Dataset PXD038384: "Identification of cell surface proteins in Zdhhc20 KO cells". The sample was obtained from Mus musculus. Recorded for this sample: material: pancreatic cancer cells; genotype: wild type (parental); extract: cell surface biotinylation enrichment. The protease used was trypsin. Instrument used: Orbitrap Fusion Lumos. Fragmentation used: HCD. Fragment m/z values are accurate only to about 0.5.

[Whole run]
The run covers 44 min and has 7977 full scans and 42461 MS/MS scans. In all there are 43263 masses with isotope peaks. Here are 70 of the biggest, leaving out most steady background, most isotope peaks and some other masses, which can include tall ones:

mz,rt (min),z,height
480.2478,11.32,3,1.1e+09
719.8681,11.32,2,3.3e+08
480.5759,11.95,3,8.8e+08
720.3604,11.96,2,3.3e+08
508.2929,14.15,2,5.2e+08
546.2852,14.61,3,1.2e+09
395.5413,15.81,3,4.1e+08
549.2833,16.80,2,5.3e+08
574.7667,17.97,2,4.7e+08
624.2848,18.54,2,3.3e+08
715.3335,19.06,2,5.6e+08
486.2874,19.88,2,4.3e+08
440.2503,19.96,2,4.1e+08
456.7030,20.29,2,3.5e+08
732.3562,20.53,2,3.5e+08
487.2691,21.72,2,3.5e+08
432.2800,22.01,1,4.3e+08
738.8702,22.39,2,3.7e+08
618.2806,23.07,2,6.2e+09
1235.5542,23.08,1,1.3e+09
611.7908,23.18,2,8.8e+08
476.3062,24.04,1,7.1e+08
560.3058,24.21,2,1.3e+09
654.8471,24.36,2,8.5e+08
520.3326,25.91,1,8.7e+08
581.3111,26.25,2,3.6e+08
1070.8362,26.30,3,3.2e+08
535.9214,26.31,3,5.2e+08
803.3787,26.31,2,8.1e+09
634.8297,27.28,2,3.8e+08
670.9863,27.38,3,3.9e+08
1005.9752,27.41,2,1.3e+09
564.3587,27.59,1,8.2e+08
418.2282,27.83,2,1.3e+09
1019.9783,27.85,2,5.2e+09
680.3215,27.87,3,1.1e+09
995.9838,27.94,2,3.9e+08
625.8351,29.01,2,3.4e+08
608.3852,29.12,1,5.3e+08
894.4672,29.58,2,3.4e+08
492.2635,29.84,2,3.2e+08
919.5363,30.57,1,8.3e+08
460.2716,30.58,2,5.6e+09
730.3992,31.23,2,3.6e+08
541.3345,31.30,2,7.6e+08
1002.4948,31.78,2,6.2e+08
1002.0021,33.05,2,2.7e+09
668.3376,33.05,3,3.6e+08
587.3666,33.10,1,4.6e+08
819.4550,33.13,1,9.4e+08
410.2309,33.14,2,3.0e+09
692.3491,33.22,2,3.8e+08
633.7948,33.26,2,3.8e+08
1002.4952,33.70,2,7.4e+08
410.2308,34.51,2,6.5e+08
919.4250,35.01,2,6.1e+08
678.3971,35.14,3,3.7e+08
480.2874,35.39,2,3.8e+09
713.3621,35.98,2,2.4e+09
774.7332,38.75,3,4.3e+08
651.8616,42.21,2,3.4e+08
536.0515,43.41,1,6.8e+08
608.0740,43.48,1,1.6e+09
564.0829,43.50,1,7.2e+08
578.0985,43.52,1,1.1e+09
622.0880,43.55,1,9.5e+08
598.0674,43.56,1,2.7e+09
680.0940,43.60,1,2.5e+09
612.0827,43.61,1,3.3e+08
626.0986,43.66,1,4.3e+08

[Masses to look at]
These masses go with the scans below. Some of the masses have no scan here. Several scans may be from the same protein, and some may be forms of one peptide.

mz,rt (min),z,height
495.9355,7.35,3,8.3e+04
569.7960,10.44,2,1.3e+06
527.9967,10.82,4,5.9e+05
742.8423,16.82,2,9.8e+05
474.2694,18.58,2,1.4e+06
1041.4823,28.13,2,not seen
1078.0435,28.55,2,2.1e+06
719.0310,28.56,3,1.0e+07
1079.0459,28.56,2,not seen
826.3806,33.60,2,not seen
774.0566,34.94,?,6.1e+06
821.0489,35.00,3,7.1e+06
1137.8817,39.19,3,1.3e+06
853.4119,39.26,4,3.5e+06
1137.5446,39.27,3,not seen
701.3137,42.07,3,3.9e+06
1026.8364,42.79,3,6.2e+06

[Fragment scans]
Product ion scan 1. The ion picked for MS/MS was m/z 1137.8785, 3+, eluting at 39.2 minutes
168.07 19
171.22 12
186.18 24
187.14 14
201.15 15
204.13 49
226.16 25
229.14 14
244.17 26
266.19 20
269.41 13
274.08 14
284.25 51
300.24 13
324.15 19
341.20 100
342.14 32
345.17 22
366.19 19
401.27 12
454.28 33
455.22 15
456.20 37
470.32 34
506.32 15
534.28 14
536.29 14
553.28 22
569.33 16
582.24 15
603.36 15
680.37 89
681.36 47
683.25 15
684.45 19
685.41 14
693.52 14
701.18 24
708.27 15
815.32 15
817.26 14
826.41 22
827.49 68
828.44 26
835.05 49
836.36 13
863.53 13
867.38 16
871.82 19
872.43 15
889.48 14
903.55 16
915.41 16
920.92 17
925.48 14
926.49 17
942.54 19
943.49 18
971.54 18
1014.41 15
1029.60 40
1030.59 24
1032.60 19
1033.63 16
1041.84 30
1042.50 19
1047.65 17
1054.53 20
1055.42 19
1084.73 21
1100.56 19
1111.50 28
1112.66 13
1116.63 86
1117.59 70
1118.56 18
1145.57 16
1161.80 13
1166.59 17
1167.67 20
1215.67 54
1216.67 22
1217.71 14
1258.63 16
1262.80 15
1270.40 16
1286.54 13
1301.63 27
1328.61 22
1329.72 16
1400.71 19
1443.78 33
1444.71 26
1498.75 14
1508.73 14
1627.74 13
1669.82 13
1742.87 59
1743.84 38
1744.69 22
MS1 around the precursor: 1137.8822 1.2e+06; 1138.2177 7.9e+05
Matched peaks: 284.25 (y2 +HK); 470.32 (y4 +SV); 680.37 (y6 +PI); 341.20 (y6^2); 827.49 (y7 +F); 942.54 (y8 +D); 1029.60 (y9 +S); 1116.63 (y10 +S); 1215.67 (y11 +V); 1443.78 (y13 +DL); 835.05 (y15^2 +PQ); 171.22 (b2 +LG); 300.24 (b3 +E); 1054.53 (b10); 1167.67 (b11 +L); 1498.75 (b14 +CEV); 1627.74 (b15 +E); 1742.87 (b16 +D); 871.82 (b16^2); 1041.84 (b19^2 +PQD); 266.19 (y2-H2O); 925.48 (y8-NH3); 889.48 (a9); 681.36 (y6 13C); 828.44 (y7 13C); 1030.59 (y9 13C); 1117.59 (y10 13C); 1216.67 (y11 13C); 1444.71 (y13 13C); 1743.84 (b16 13C)
What it could be:
1) LGEGQFGEVHLCEVEDPQDLVSSDFPISVHK selected as M+1 - highly likely, 95%
Source protein: Epithelial discoidin domain-containing receptor 1 (Ddr1, Q03146)

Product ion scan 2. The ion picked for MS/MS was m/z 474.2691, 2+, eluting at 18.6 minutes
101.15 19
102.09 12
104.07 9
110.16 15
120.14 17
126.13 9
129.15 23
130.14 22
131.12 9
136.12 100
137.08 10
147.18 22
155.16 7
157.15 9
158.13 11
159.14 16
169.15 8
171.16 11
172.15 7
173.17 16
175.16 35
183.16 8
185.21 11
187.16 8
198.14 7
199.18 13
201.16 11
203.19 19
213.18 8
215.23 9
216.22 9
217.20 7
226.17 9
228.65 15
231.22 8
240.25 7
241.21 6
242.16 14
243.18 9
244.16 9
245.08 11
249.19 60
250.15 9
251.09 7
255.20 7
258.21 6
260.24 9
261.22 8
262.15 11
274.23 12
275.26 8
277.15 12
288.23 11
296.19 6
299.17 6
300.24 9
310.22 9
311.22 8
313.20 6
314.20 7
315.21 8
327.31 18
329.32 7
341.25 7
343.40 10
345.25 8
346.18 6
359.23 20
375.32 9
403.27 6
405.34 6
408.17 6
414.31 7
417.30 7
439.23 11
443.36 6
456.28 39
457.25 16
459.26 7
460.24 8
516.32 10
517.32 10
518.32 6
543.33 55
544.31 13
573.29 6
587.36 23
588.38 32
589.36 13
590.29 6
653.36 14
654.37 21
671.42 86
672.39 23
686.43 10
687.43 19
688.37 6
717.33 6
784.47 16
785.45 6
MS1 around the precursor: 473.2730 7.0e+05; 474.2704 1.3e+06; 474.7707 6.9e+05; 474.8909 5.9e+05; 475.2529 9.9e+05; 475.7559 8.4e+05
Matched peaks: 175.16 (y1 +R); 288.23 (y2 +L); 359.23 (y3 +A); 456.28 (y4 +P); 228.65 (y4^2); 543.33 (y5 +S); 671.42 (y6 +Q); 784.47 (y7 +L); 277.15 (b2 +YL); 405.34 (b3 +Q); 157.15 (y1-H2O); 158.13 (y1-NH3); 341.25 (y3-H2O); 439.23 (y4-NH3); 653.36 (y6-H2O); 654.37 (y6-NH3); 249.19 (a2); 457.25 (y4 13C); 544.31 (y5 13C); 672.39 (y6 13C); 785.45 (y7 13C)
What it could be:
1) YLQSPALR - almost certain, 99%
Source protein: Interferon alpha/beta receptor 1 (Ifnar1, P33896)

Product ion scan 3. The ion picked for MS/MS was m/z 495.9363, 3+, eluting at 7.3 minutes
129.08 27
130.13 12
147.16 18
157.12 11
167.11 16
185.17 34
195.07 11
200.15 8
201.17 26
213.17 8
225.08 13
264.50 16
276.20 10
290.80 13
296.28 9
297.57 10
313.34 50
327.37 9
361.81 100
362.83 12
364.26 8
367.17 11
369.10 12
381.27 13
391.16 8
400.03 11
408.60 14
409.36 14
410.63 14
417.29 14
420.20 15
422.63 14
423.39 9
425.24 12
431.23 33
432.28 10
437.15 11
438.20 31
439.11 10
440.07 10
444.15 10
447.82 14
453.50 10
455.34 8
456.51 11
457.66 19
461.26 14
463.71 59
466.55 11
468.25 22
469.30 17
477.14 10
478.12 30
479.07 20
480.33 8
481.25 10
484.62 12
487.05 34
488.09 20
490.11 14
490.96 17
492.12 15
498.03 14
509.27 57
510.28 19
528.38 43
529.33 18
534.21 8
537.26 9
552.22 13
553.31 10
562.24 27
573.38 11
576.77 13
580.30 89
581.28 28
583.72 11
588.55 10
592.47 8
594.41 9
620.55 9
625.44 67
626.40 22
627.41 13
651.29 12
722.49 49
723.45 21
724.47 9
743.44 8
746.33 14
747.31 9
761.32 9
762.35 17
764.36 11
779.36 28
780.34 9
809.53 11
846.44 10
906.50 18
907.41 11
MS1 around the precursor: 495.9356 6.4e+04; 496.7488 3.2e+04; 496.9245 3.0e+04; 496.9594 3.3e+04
Matched peaks: 147.16 (y1 +K); 528.38 (y5); 625.44 (y6 +P); 313.34 (y6^2); 722.49 (y7 +P); 361.81 (y7^2); 809.53 (y8 +S); 906.50 (y9 +P); 225.08 (b2 +HS); 367.17 (b4 +AA); 438.20 (b5 +A); 509.27 (b6 +A); 580.30 (b7 +A); 290.80 (b7^2); 764.36 (b9 +PS); 592.47 (b14^2); 129.08 (y1-H2O); 420.20 (b5-H2O); 431.23 (y4 or b10^2); 439.11 (b5 13C); 529.33 (y5 13C); 581.28 (b7 13C); 626.40 (y6 13C); 723.45 (y7 13C); 907.41 (y9 13C)
What it could be:
1) HSAAAAAPSPPPAGRK - almost certain, 99%
Source protein: Scavenger receptor class F member 2 (Scarf2, P59222)

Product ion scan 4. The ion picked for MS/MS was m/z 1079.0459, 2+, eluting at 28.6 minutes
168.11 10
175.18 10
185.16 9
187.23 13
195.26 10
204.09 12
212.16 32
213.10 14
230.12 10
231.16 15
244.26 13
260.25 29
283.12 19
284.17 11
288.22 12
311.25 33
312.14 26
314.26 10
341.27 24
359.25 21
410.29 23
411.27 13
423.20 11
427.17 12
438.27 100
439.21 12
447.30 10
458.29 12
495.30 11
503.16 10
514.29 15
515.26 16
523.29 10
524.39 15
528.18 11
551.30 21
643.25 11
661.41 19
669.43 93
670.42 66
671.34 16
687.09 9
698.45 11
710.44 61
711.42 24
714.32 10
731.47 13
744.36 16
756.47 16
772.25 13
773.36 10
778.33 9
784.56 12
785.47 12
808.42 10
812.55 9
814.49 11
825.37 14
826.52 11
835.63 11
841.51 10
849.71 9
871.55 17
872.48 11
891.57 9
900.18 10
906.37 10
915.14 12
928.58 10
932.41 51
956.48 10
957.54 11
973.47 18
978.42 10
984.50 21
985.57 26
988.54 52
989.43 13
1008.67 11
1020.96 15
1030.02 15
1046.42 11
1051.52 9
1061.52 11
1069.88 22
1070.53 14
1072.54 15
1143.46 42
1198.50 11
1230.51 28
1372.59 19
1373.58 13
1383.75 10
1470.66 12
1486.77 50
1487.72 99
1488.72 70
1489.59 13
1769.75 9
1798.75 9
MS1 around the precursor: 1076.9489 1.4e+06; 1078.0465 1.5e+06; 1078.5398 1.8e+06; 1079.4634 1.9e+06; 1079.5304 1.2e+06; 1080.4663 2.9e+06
Matched peaks: 260.25 (y2 +LK); 359.25 (y3 +V); 669.43 (y7); 784.56 (y8 +D); 514.29 (y10^2 +NE); 1383.75 (y14); 515.26 (b4); 643.25 (b5 +Q); 772.25 (b6 +E); 871.55 (b7 +V); 984.50 (b8 +I); 1486.77 (b13); 341.27 (y3-H2O); 744.36 (a6); 956.48 (a8); 458.29 (b3 or y4); 872.48 (b7 13C)
What it could be:
1) DRWGQEVISGNEDPGGVVLK selected as M+2 - about even, 60%
2) DRWGQ(+0.98)EVISGNEDPGGVVLK selected as M+1 - less likely, 20%
3) DRWGQEVISGN(+0.98)EDPGGVVLK selected as M+1 - less likely, 15%
The 1 Da shift has two readings: isotope or deamidation.
Source protein: Epithelial discoidin domain-containing receptor 1 (Ddr1, Q03146)

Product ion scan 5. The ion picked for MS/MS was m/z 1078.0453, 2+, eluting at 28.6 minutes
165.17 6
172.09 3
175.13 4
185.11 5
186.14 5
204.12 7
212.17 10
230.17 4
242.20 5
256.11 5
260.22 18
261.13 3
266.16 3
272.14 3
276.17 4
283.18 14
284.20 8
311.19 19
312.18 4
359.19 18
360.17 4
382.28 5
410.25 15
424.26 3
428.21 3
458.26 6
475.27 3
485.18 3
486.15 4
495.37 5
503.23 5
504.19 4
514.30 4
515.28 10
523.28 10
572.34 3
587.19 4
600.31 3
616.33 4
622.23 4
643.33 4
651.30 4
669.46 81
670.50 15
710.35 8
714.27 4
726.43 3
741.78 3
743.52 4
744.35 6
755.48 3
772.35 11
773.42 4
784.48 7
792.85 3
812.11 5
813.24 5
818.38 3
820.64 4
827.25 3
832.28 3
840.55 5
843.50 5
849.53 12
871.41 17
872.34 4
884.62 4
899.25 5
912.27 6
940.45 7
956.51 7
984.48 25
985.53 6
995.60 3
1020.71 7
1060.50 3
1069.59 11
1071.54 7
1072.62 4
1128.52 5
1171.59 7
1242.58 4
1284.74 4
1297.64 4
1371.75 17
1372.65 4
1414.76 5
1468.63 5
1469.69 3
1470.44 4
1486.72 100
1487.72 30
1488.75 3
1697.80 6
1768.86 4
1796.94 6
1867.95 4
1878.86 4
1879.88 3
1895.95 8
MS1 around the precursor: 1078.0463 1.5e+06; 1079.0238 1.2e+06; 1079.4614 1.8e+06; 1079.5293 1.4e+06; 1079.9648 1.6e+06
Matched peaks: 260.22 (y2 +LK); 359.19 (y3 +V); 572.34 (y6 +GGV); 669.46 (y7 +P); 784.48 (y8 +D); 514.30 (y10^2 +NE); 1171.59 (y12 +SG); 1284.74 (y13 +I); 272.14 (b2 +DR); 643.33 (b5 +WGQ); 772.35 (b6 +E); 871.41 (b7 +V); 984.48 (b8 +I); 1071.54 (b9 +S); 1128.52 (b10 +G); 1242.58 (b11 +N); 1371.75 (b12 +E); 1486.72 (b13 +D); 1796.94 (b17); 1895.95 (b18 +V); 242.20 (y2-H2O); 1468.63 (b13-H2O); 1878.86 (b18-NH3); 744.35 (a6); 843.50 (a7); 956.51 (a8); 1768.86 (a17); 1867.95 (a18); 515.28 (b4 or y5); 849.53 (y17^2 or b16^2); 360.17 (y3 13C); 670.50 (y7 13C); 773.42 (b6 13C); 872.34 (b7 13C); 985.53 (b8 13C); 1072.62 (b9 13C); 1372.65 (b12 13C); 1487.72 (b13 13C); 1879.88 (b18-NH3 13C)
What it could be:
1) DRWGQEVISGNEDPGGVVLK - almost certain, 98%
Source protein: Epithelial discoidin domain-containing receptor 1 (Ddr1, Q03146)

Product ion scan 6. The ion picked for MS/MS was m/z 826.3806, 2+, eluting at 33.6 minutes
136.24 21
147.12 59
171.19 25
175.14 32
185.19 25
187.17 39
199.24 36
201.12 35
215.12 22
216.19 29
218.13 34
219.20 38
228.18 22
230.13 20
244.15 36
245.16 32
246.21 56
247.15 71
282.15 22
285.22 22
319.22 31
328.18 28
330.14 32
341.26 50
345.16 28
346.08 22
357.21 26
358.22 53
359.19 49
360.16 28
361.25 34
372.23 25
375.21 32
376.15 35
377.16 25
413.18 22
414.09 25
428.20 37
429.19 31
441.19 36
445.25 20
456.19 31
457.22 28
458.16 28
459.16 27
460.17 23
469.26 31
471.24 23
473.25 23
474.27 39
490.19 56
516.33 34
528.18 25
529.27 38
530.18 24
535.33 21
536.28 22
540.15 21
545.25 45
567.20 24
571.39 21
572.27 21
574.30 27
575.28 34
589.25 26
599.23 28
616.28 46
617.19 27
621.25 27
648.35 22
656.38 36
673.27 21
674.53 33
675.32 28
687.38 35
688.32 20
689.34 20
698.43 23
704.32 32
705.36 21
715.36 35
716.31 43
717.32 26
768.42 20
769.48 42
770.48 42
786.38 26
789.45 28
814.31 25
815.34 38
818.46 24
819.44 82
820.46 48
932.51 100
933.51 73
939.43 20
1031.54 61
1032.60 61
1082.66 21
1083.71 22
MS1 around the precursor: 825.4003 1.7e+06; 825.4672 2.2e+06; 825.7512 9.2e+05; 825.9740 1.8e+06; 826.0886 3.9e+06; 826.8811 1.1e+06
Matched peaks: 147.12 (y1 +K); 246.21 (y2 +V); 361.25 (y3 +D); 474.27 (y4 +L); 575.28 (y5 +T); 704.32 (y6 +E); 819.44 (y7 +D); 932.51 (y8 +I); 1031.54 (y9 +V); 516.33 (y9^2); 247.15 (b2 +MD); 376.15 (b3 +E); 490.19 (b4 +N); 621.25 (b5 +M); 228.18 (y2-H2O); 473.25 (b4-NH3); 815.34 (b7-H2O); 219.20 (a2); 820.46 (y7 13C); 933.51 (y8 13C)
What it could be:
1) MDENMVIDETLDVK - almost certain, 99%
Source protein: Amyloid beta precursor like protein 2 (Aplp2, Q06335)

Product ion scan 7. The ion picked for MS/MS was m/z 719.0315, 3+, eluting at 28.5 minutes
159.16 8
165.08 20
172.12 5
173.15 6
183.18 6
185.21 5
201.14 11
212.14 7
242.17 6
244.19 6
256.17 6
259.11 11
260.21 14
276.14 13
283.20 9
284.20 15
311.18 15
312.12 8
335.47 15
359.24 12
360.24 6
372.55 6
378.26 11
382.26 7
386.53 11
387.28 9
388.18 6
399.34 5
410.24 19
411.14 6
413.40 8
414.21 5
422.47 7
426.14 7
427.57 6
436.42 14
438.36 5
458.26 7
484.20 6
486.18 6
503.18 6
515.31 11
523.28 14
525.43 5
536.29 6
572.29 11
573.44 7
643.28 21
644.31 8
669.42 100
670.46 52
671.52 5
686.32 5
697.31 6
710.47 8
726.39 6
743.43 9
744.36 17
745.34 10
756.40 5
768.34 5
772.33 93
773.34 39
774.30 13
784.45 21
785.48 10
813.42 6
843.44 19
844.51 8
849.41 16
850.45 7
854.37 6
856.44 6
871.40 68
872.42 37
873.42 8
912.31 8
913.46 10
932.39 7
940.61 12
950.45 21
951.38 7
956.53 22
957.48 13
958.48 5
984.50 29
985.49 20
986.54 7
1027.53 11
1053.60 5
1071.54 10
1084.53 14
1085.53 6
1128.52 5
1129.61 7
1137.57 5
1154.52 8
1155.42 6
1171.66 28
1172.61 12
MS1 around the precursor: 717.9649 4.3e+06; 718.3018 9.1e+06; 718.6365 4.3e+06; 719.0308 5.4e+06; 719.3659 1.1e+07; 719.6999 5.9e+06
The same neutral mass as scan 5, at another charge and at about the same time. Shared peaks include scan 5's b9, b10, y2, y3, y6, y7, y8 and y12.
Matched peaks: 260.21 (y2 +LK); 359.24 (y3 +V); 515.31 (y5 +GV); 572.29 (y6 +G); 669.42 (y7 +P); 335.47 (y7^2); 784.45 (y8 +D); 913.46 (y9 +E); 1027.53 (y10 +N); 1084.53 (y11 +G); 1171.66 (y12 +S); 643.28 (b5); 772.33 (b6 +E); 871.40 (b7 +V); 436.42 (b7^2); 984.50 (b8 +I); 1071.54 (b9 +S); 536.29 (b9^2); 1128.52 (b10 +G); 686.32 (b12^2 +NE); 242.17 (y2-H2O); 1154.52 (y12-NH3); 854.37 (b7-NH3); 1053.60 (b9-H2O); 244.19 (a2); 843.44 (a7); 956.53 (a8); 849.41 (b16^2 or y17^2); 159.16 (immonium W); 644.31 (b5 13C); 670.46 (y7 13C); 773.34 (b6 13C); 785.48 (y8 13C); 872.42 (b7 13C); 985.49 (b8 13C); 1085.53 (y11 13C); 1155.42 (y12-NH3 13C); 1172.61 (y12 13C)
What it could be:
1) DRWGQEVISGNEDPGGVVLK - almost certain, 99%
Source protein: Epithelial discoidin domain-containing receptor 1 (Ddr1, Q03146)

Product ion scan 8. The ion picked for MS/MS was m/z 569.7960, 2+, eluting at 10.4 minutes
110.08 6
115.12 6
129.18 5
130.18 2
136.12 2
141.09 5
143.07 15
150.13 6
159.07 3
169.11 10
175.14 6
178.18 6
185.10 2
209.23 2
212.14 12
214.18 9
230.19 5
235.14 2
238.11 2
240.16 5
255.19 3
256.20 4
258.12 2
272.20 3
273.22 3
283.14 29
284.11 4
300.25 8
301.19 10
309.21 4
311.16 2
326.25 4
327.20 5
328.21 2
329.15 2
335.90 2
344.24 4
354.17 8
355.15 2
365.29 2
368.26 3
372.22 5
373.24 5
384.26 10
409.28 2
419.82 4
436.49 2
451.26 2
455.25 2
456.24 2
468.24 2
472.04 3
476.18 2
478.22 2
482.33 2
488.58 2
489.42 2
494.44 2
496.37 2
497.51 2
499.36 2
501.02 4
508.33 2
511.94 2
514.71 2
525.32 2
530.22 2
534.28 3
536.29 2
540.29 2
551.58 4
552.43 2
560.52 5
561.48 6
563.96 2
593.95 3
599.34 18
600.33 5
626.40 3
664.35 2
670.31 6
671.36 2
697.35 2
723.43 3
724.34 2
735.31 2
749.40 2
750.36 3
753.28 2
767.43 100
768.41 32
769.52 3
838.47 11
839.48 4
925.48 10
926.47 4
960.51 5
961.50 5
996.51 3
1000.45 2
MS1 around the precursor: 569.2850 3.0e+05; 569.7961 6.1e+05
Matched peaks: 175.14 (y1 +R); 272.20 (y2 +P); 373.24 (y3 +T); 599.34 (y5 +PE); 670.31 (y6 +A); 767.43 (y7 +P); 384.26 (y7^2); 838.47 (y8 +A); 925.48 (y9 +S); 996.51 (y10 +A); 143.07 (b2 +AA); 214.18 (b3 +A); 301.19 (b4 +S); 372.22 (b5 +A); 540.29 (b7 +PA); 255.19 (y2-NH3); 750.36 (y7-NH3); 283.14 (b4-H2O); 354.17 (b5-H2O); 451.26 (b6-H2O); 115.12 (a2); 344.24 (a5); 355.15 (b5-H2O 13C); 600.33 (y5 13C); 671.36 (y6 13C); 768.41 (y7 13C); 926.47 (y9 13C)
What it could be:
1) AAASAPAPETPR - almost certain, 99%
Source protein: Scavenger receptor class F member 2 (Scarf2, P59222)

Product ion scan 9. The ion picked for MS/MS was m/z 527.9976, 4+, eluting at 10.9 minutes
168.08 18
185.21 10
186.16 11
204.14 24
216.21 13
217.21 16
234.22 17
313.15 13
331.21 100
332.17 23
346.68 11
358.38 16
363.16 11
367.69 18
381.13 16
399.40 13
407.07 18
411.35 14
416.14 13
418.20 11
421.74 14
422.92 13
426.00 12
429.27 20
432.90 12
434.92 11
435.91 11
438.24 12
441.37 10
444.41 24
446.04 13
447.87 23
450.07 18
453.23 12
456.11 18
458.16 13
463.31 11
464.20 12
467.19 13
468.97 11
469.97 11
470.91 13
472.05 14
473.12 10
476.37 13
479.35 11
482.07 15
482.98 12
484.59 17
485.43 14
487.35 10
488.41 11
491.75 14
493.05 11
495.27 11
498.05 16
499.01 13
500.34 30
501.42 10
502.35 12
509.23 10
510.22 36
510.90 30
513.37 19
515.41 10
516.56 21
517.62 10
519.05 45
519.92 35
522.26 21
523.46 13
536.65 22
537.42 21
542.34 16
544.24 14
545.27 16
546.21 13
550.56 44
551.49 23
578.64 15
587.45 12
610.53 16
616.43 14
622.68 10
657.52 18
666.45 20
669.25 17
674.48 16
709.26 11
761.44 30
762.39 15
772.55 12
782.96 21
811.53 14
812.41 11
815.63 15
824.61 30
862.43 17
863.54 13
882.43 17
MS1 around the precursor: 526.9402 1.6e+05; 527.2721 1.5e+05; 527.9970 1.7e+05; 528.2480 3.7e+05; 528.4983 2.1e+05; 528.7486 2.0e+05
Matched peaks: 234.22 (y2 +SK); 331.21 (y3 +P); 444.41 (y4 +L); 545.27 (y5 +T); 674.48 (y6 +E); 761.44 (y7 +S); 862.43 (y8 +T); 381.13 (b3 +NEH); 550.56 (b9^2); 782.96 (b13^2); 824.61 (b14-H2O^2); 762.39 (y7 13C)
What it could be:
1) NEHHHGHNHFTSETLPSK - almost certain, 99%
Source protein: Metal cation symporter ZIP14 (Slc39a14, Q75N73)

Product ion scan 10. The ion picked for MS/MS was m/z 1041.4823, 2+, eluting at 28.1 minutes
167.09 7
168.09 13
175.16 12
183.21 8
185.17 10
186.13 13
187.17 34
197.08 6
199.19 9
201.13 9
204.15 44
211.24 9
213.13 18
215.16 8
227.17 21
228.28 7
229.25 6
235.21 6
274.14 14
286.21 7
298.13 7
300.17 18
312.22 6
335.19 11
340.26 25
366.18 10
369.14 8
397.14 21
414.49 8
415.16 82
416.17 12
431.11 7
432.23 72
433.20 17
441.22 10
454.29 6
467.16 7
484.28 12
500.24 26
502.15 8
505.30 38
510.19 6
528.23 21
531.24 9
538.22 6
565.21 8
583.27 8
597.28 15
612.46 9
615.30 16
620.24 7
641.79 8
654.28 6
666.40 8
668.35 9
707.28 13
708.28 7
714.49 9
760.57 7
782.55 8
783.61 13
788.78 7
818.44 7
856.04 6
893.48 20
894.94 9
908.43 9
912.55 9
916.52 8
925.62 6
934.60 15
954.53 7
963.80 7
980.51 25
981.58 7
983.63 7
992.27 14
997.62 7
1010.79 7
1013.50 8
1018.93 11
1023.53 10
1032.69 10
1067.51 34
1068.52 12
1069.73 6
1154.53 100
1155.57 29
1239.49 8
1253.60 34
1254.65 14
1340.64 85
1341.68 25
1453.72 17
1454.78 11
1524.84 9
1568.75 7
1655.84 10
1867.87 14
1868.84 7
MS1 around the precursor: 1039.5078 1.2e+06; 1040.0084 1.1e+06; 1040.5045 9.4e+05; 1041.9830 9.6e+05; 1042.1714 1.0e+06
Matched peaks: 175.16 (y1 +R); 505.30 (y5); 620.24 (y6 +D); 707.28 (y7 +S); 893.48 (y8 +W); 980.51 (y9 +S); 1067.51 (y10 +S); 1154.53 (y11 +S); 1253.60 (y12 +V); 1340.64 (y13 +S); 1453.72 (y14 +I); 1568.75 (y15 +D); 1655.84 (y16 +S); 1867.87 (y18 +PD); 934.60 (y18^2); 215.16 (b2 +TI); 312.22 (b3 +P); 300.17 (y3-NH3); 925.62 (y18-H2O^2); 197.08 (b2-H2O); 997.62 (b10-H2O); 187.17 (a2); 714.49 (a7); 1032.69 (precursor-H2O^2); 708.28 (y7 13C); 981.58 (y9 13C); 1068.52 (y10 13C); 1155.57 (y11 13C); 1254.65 (y12 13C); 1341.68 (y13 13C); 1454.78 (y14 13C); 1868.84 (y18 13C)
What it could be:
1) TIPDSDISVSSSWSDSTAAR - almost certain, 99%
Source protein: Epithelial discoidin domain-containing receptor 1 (Ddr1, Q03146)

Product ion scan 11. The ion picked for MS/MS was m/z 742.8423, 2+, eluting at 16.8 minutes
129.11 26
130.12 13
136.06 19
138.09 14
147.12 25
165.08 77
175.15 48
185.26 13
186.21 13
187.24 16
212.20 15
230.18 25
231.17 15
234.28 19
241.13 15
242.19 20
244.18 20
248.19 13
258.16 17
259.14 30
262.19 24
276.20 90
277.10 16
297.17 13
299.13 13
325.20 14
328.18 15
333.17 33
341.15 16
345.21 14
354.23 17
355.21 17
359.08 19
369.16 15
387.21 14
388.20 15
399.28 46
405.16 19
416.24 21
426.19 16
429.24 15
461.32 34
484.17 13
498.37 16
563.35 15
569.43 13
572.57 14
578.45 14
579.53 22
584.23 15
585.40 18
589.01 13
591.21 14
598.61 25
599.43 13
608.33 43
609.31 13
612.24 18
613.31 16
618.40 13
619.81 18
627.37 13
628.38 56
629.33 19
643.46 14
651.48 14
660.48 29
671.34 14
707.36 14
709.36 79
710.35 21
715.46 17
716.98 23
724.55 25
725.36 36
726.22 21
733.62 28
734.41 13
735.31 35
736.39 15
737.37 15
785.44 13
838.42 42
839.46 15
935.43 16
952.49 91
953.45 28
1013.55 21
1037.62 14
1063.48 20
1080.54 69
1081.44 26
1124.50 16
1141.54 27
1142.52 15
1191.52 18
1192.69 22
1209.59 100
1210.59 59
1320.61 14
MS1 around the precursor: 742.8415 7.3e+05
Matched peaks: 175.15 (y1 +R); 262.19 (y2 +S); 333.17 (y3 +A); 461.32 (y4 +Q); 608.33 (y5 +F); 709.36 (y6 +T); 838.42 (y7 +E); 952.49 (y8 +N); 1080.54 (y9 +Q); 1209.59 (y10 +E); 276.20 (b2 +FQ); 405.16 (b3 +E); 244.18 (y2-H2O); 935.43 (y8-NH3); 1063.48 (y9-NH3); 1191.52 (y10-H2O); 1320.61 (y11-NH3); 258.16 (b2-H2O); 259.14 (b2-NH3); 387.21 (b3-H2O); 388.20 (b3-NH3); 248.19 (a2); 609.31 (y5 13C); 710.35 (y6 13C); 839.46 (y7 13C); 953.45 (y8 13C); 1081.44 (y9 13C); 1210.59 (y10 13C)
What it could be:
1) FQEQNETFQASR - almost certain, 99%
Source protein: Golgin subfamily A member 1 (Golga1, Q9CW79)

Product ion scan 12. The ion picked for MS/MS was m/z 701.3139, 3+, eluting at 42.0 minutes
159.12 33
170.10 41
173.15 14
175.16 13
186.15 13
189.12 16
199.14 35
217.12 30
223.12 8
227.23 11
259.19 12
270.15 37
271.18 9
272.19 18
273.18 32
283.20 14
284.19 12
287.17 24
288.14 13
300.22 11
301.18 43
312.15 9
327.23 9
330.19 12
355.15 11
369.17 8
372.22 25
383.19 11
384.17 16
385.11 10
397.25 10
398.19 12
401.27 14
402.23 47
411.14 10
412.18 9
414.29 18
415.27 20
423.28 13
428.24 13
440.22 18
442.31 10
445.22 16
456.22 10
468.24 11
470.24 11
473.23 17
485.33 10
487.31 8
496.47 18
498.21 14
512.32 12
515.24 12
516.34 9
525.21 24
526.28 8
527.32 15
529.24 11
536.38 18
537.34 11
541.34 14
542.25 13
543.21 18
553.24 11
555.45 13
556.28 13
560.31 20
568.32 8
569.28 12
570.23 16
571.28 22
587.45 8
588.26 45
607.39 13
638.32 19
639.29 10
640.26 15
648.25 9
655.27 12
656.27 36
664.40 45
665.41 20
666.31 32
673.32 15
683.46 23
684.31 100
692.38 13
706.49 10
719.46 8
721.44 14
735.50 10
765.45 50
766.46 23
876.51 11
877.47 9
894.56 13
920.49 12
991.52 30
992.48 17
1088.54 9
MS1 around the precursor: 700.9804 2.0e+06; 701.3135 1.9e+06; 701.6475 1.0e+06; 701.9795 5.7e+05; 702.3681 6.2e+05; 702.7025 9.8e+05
Matched peaks: nothing assigned
What it could be: unidentified

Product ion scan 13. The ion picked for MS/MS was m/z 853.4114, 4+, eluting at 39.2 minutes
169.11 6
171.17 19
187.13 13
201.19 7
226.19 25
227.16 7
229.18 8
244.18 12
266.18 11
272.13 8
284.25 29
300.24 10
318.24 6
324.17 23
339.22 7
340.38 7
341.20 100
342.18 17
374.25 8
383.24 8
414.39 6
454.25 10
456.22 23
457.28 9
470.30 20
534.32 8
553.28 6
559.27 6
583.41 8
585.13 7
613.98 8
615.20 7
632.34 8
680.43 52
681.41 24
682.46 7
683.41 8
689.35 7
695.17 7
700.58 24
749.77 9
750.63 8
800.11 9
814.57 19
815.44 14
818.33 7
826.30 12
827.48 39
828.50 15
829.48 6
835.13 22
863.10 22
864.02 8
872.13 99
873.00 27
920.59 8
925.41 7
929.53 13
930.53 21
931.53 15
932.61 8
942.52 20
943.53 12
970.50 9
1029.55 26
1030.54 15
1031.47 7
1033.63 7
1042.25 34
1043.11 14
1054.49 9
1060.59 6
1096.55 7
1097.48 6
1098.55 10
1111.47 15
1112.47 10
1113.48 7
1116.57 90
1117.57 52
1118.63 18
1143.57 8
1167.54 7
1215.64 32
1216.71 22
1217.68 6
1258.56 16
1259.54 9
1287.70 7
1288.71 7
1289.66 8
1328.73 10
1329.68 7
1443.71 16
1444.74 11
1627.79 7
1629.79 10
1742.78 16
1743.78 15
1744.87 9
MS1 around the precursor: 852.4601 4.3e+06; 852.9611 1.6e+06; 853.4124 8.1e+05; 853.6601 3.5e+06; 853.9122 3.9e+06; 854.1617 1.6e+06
Matched peaks: 284.25 (y2 +HK); 383.24 (y3 +V); 470.30 (y4 +S); 583.41 (y5 +I); 680.43 (y6 +P); 341.20 (y6^2); 827.48 (y7 +F); 414.39 (y7^2); 942.52 (y8 +D); 1029.55 (y9 +S); 1116.57 (y10 +S); 1215.64 (y11 +V); 1328.73 (y12 +L); 1443.71 (y13 +D); 835.13 (y15^2 +PQ); 171.17 (b2 +LG); 300.24 (b3 +E); 632.34 (b6 +GQF); 689.35 (b7 +G); 818.33 (b8 +E); 1054.49 (b10 +VH); 1167.54 (b11 +L); 700.58 (b13^2 +CE); 749.77 (b14^2 +V); 1627.79 (b15 +E); 814.57 (b15^2); 1742.78 (b16 +D); 872.13 (b16^2); 920.59 (b17^2 +P); 1042.25 (b19^2 +QD); 266.18 (y2-H2O); 925.41 (y8-NH3); 339.22 (b4-H2O); 863.10 (b16-H2O^2); 272.13 (a3); 1098.55 (b20^2 or y10-H2O); 681.41 (y6 13C); 828.50 (y7 13C); 943.53 (y8 13C); 1030.54 (y9 13C); 1117.57 (y10 13C); 1216.71 (y11 13C); 1329.68 (y12 13C); 1444.74 (y13 13C); 1743.78 (b16 13C)
What it could be:
1) LGEGQFGEVHLCEVEDPQDLVSSDFPISVHK - almost certain, 99%
Source protein: Epithelial discoidin domain-containing receptor 1 (Ddr1, Q03146)

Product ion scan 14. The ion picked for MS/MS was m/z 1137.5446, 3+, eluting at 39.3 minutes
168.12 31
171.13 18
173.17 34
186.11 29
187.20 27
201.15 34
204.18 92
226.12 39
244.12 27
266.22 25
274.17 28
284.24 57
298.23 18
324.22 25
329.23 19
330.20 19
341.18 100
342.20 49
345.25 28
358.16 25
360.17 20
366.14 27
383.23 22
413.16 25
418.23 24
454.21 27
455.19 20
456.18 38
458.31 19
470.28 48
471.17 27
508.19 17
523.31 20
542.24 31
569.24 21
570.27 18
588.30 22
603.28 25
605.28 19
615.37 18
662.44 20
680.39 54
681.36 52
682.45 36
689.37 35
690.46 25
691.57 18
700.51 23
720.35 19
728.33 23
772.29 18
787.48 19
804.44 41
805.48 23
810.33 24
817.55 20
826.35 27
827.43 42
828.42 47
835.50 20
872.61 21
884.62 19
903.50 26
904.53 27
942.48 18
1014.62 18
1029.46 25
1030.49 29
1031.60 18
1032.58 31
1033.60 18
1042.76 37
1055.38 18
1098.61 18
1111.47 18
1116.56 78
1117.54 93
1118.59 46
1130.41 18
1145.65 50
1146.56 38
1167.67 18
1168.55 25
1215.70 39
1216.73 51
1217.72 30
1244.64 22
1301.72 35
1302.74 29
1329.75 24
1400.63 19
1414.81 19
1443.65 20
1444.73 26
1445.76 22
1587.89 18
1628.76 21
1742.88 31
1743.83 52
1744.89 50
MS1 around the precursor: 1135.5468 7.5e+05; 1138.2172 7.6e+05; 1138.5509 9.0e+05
The same neutral mass as scan 13, in a different charge state and at about the same time. The peaks in common include scan 13's y4, y6, y7, y8, y9, y10, y11 and y13.
Matched peaks: 284.24 (y2 +HK); 383.23 (y3 +V); 470.28 (y4 +S); 680.39 (y6 +PI); 827.43 (y7 +F); 942.48 (y8 +D); 1029.46 (y9 +S); 1116.56 (y10 +S); 1215.70 (y11 +V); 1443.65 (y13 +DL); 171.13 (b2 +LG); 689.37 (b7); 1167.67 (b11); 700.51 (b13^2 +CE); 1742.88 (b16 +VED); 1414.81 (b26^2); 266.22 (y2-H2O); 662.44 (y6-H2O); 615.37 (b6-NH3); 329.23 (a4); 1098.61 (b20^2 or y10-H2O)
What it could be:
1) LGEGQFGEVHLCEVEDPQDLVSSDFPISVHK - almost certain, 99%
Source protein: Epithelial discoidin domain-containing receptor 1 (Ddr1, Q03146)

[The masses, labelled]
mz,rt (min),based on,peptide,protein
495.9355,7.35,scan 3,HSAAAAAPSPPPAGRK,Scarf2
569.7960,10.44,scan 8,AAASAPAPETPR,Scarf2
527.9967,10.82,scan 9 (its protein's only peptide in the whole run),NEHHHGHNHFTSETLPSK,Slc39a14 (rests on one peptide)
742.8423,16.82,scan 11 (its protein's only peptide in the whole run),FQEQNETFQASR,Golga1 (rests on one peptide)
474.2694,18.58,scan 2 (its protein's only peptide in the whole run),YLQSPALR,Ifnar1 (rests on one peptide)
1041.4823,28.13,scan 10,TIPDSDISVSSSWSDSTAAR,Ddr1
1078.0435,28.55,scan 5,DRWGQEVISGNEDPGGVVLK,Ddr1
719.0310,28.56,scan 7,DRWGQEVISGNEDPGGVVLK,Ddr1
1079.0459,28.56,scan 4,DRWGQEVISGNEDPGGVVLK selected as M+2 (uncertain),Ddr1
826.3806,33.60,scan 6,MDENMVIDETLDVK,Aplp2
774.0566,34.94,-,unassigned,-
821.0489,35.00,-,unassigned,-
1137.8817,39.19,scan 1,LGEGQFGEVHLCEVEDPQDLVSSDFPISVHK selected as M+1,Ddr1
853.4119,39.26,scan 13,LGEGQFGEVHLCEVEDPQDLVSSDFPISVHK,Ddr1
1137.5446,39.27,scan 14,LGEGQFGEVHLCEVEDPQDLVSSDFPISVHK,Ddr1
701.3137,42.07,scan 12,unassigned,-
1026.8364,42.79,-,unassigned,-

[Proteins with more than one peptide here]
- Scans 1, 4, 5, 7, 10, 13 and 14: 3 peptides of Epithelial discoidin domain-containing receptor 1 (Ddr1, Q03146). These scans cover residues 42-61, 135-154 and 614-644 of its 911 residues.
- Scans 3 and 8: 2 peptides of Scavenger receptor class F member 2 (Scarf2, P59222). These scans cover residues 664-679 and 792-803 of its 833 residues.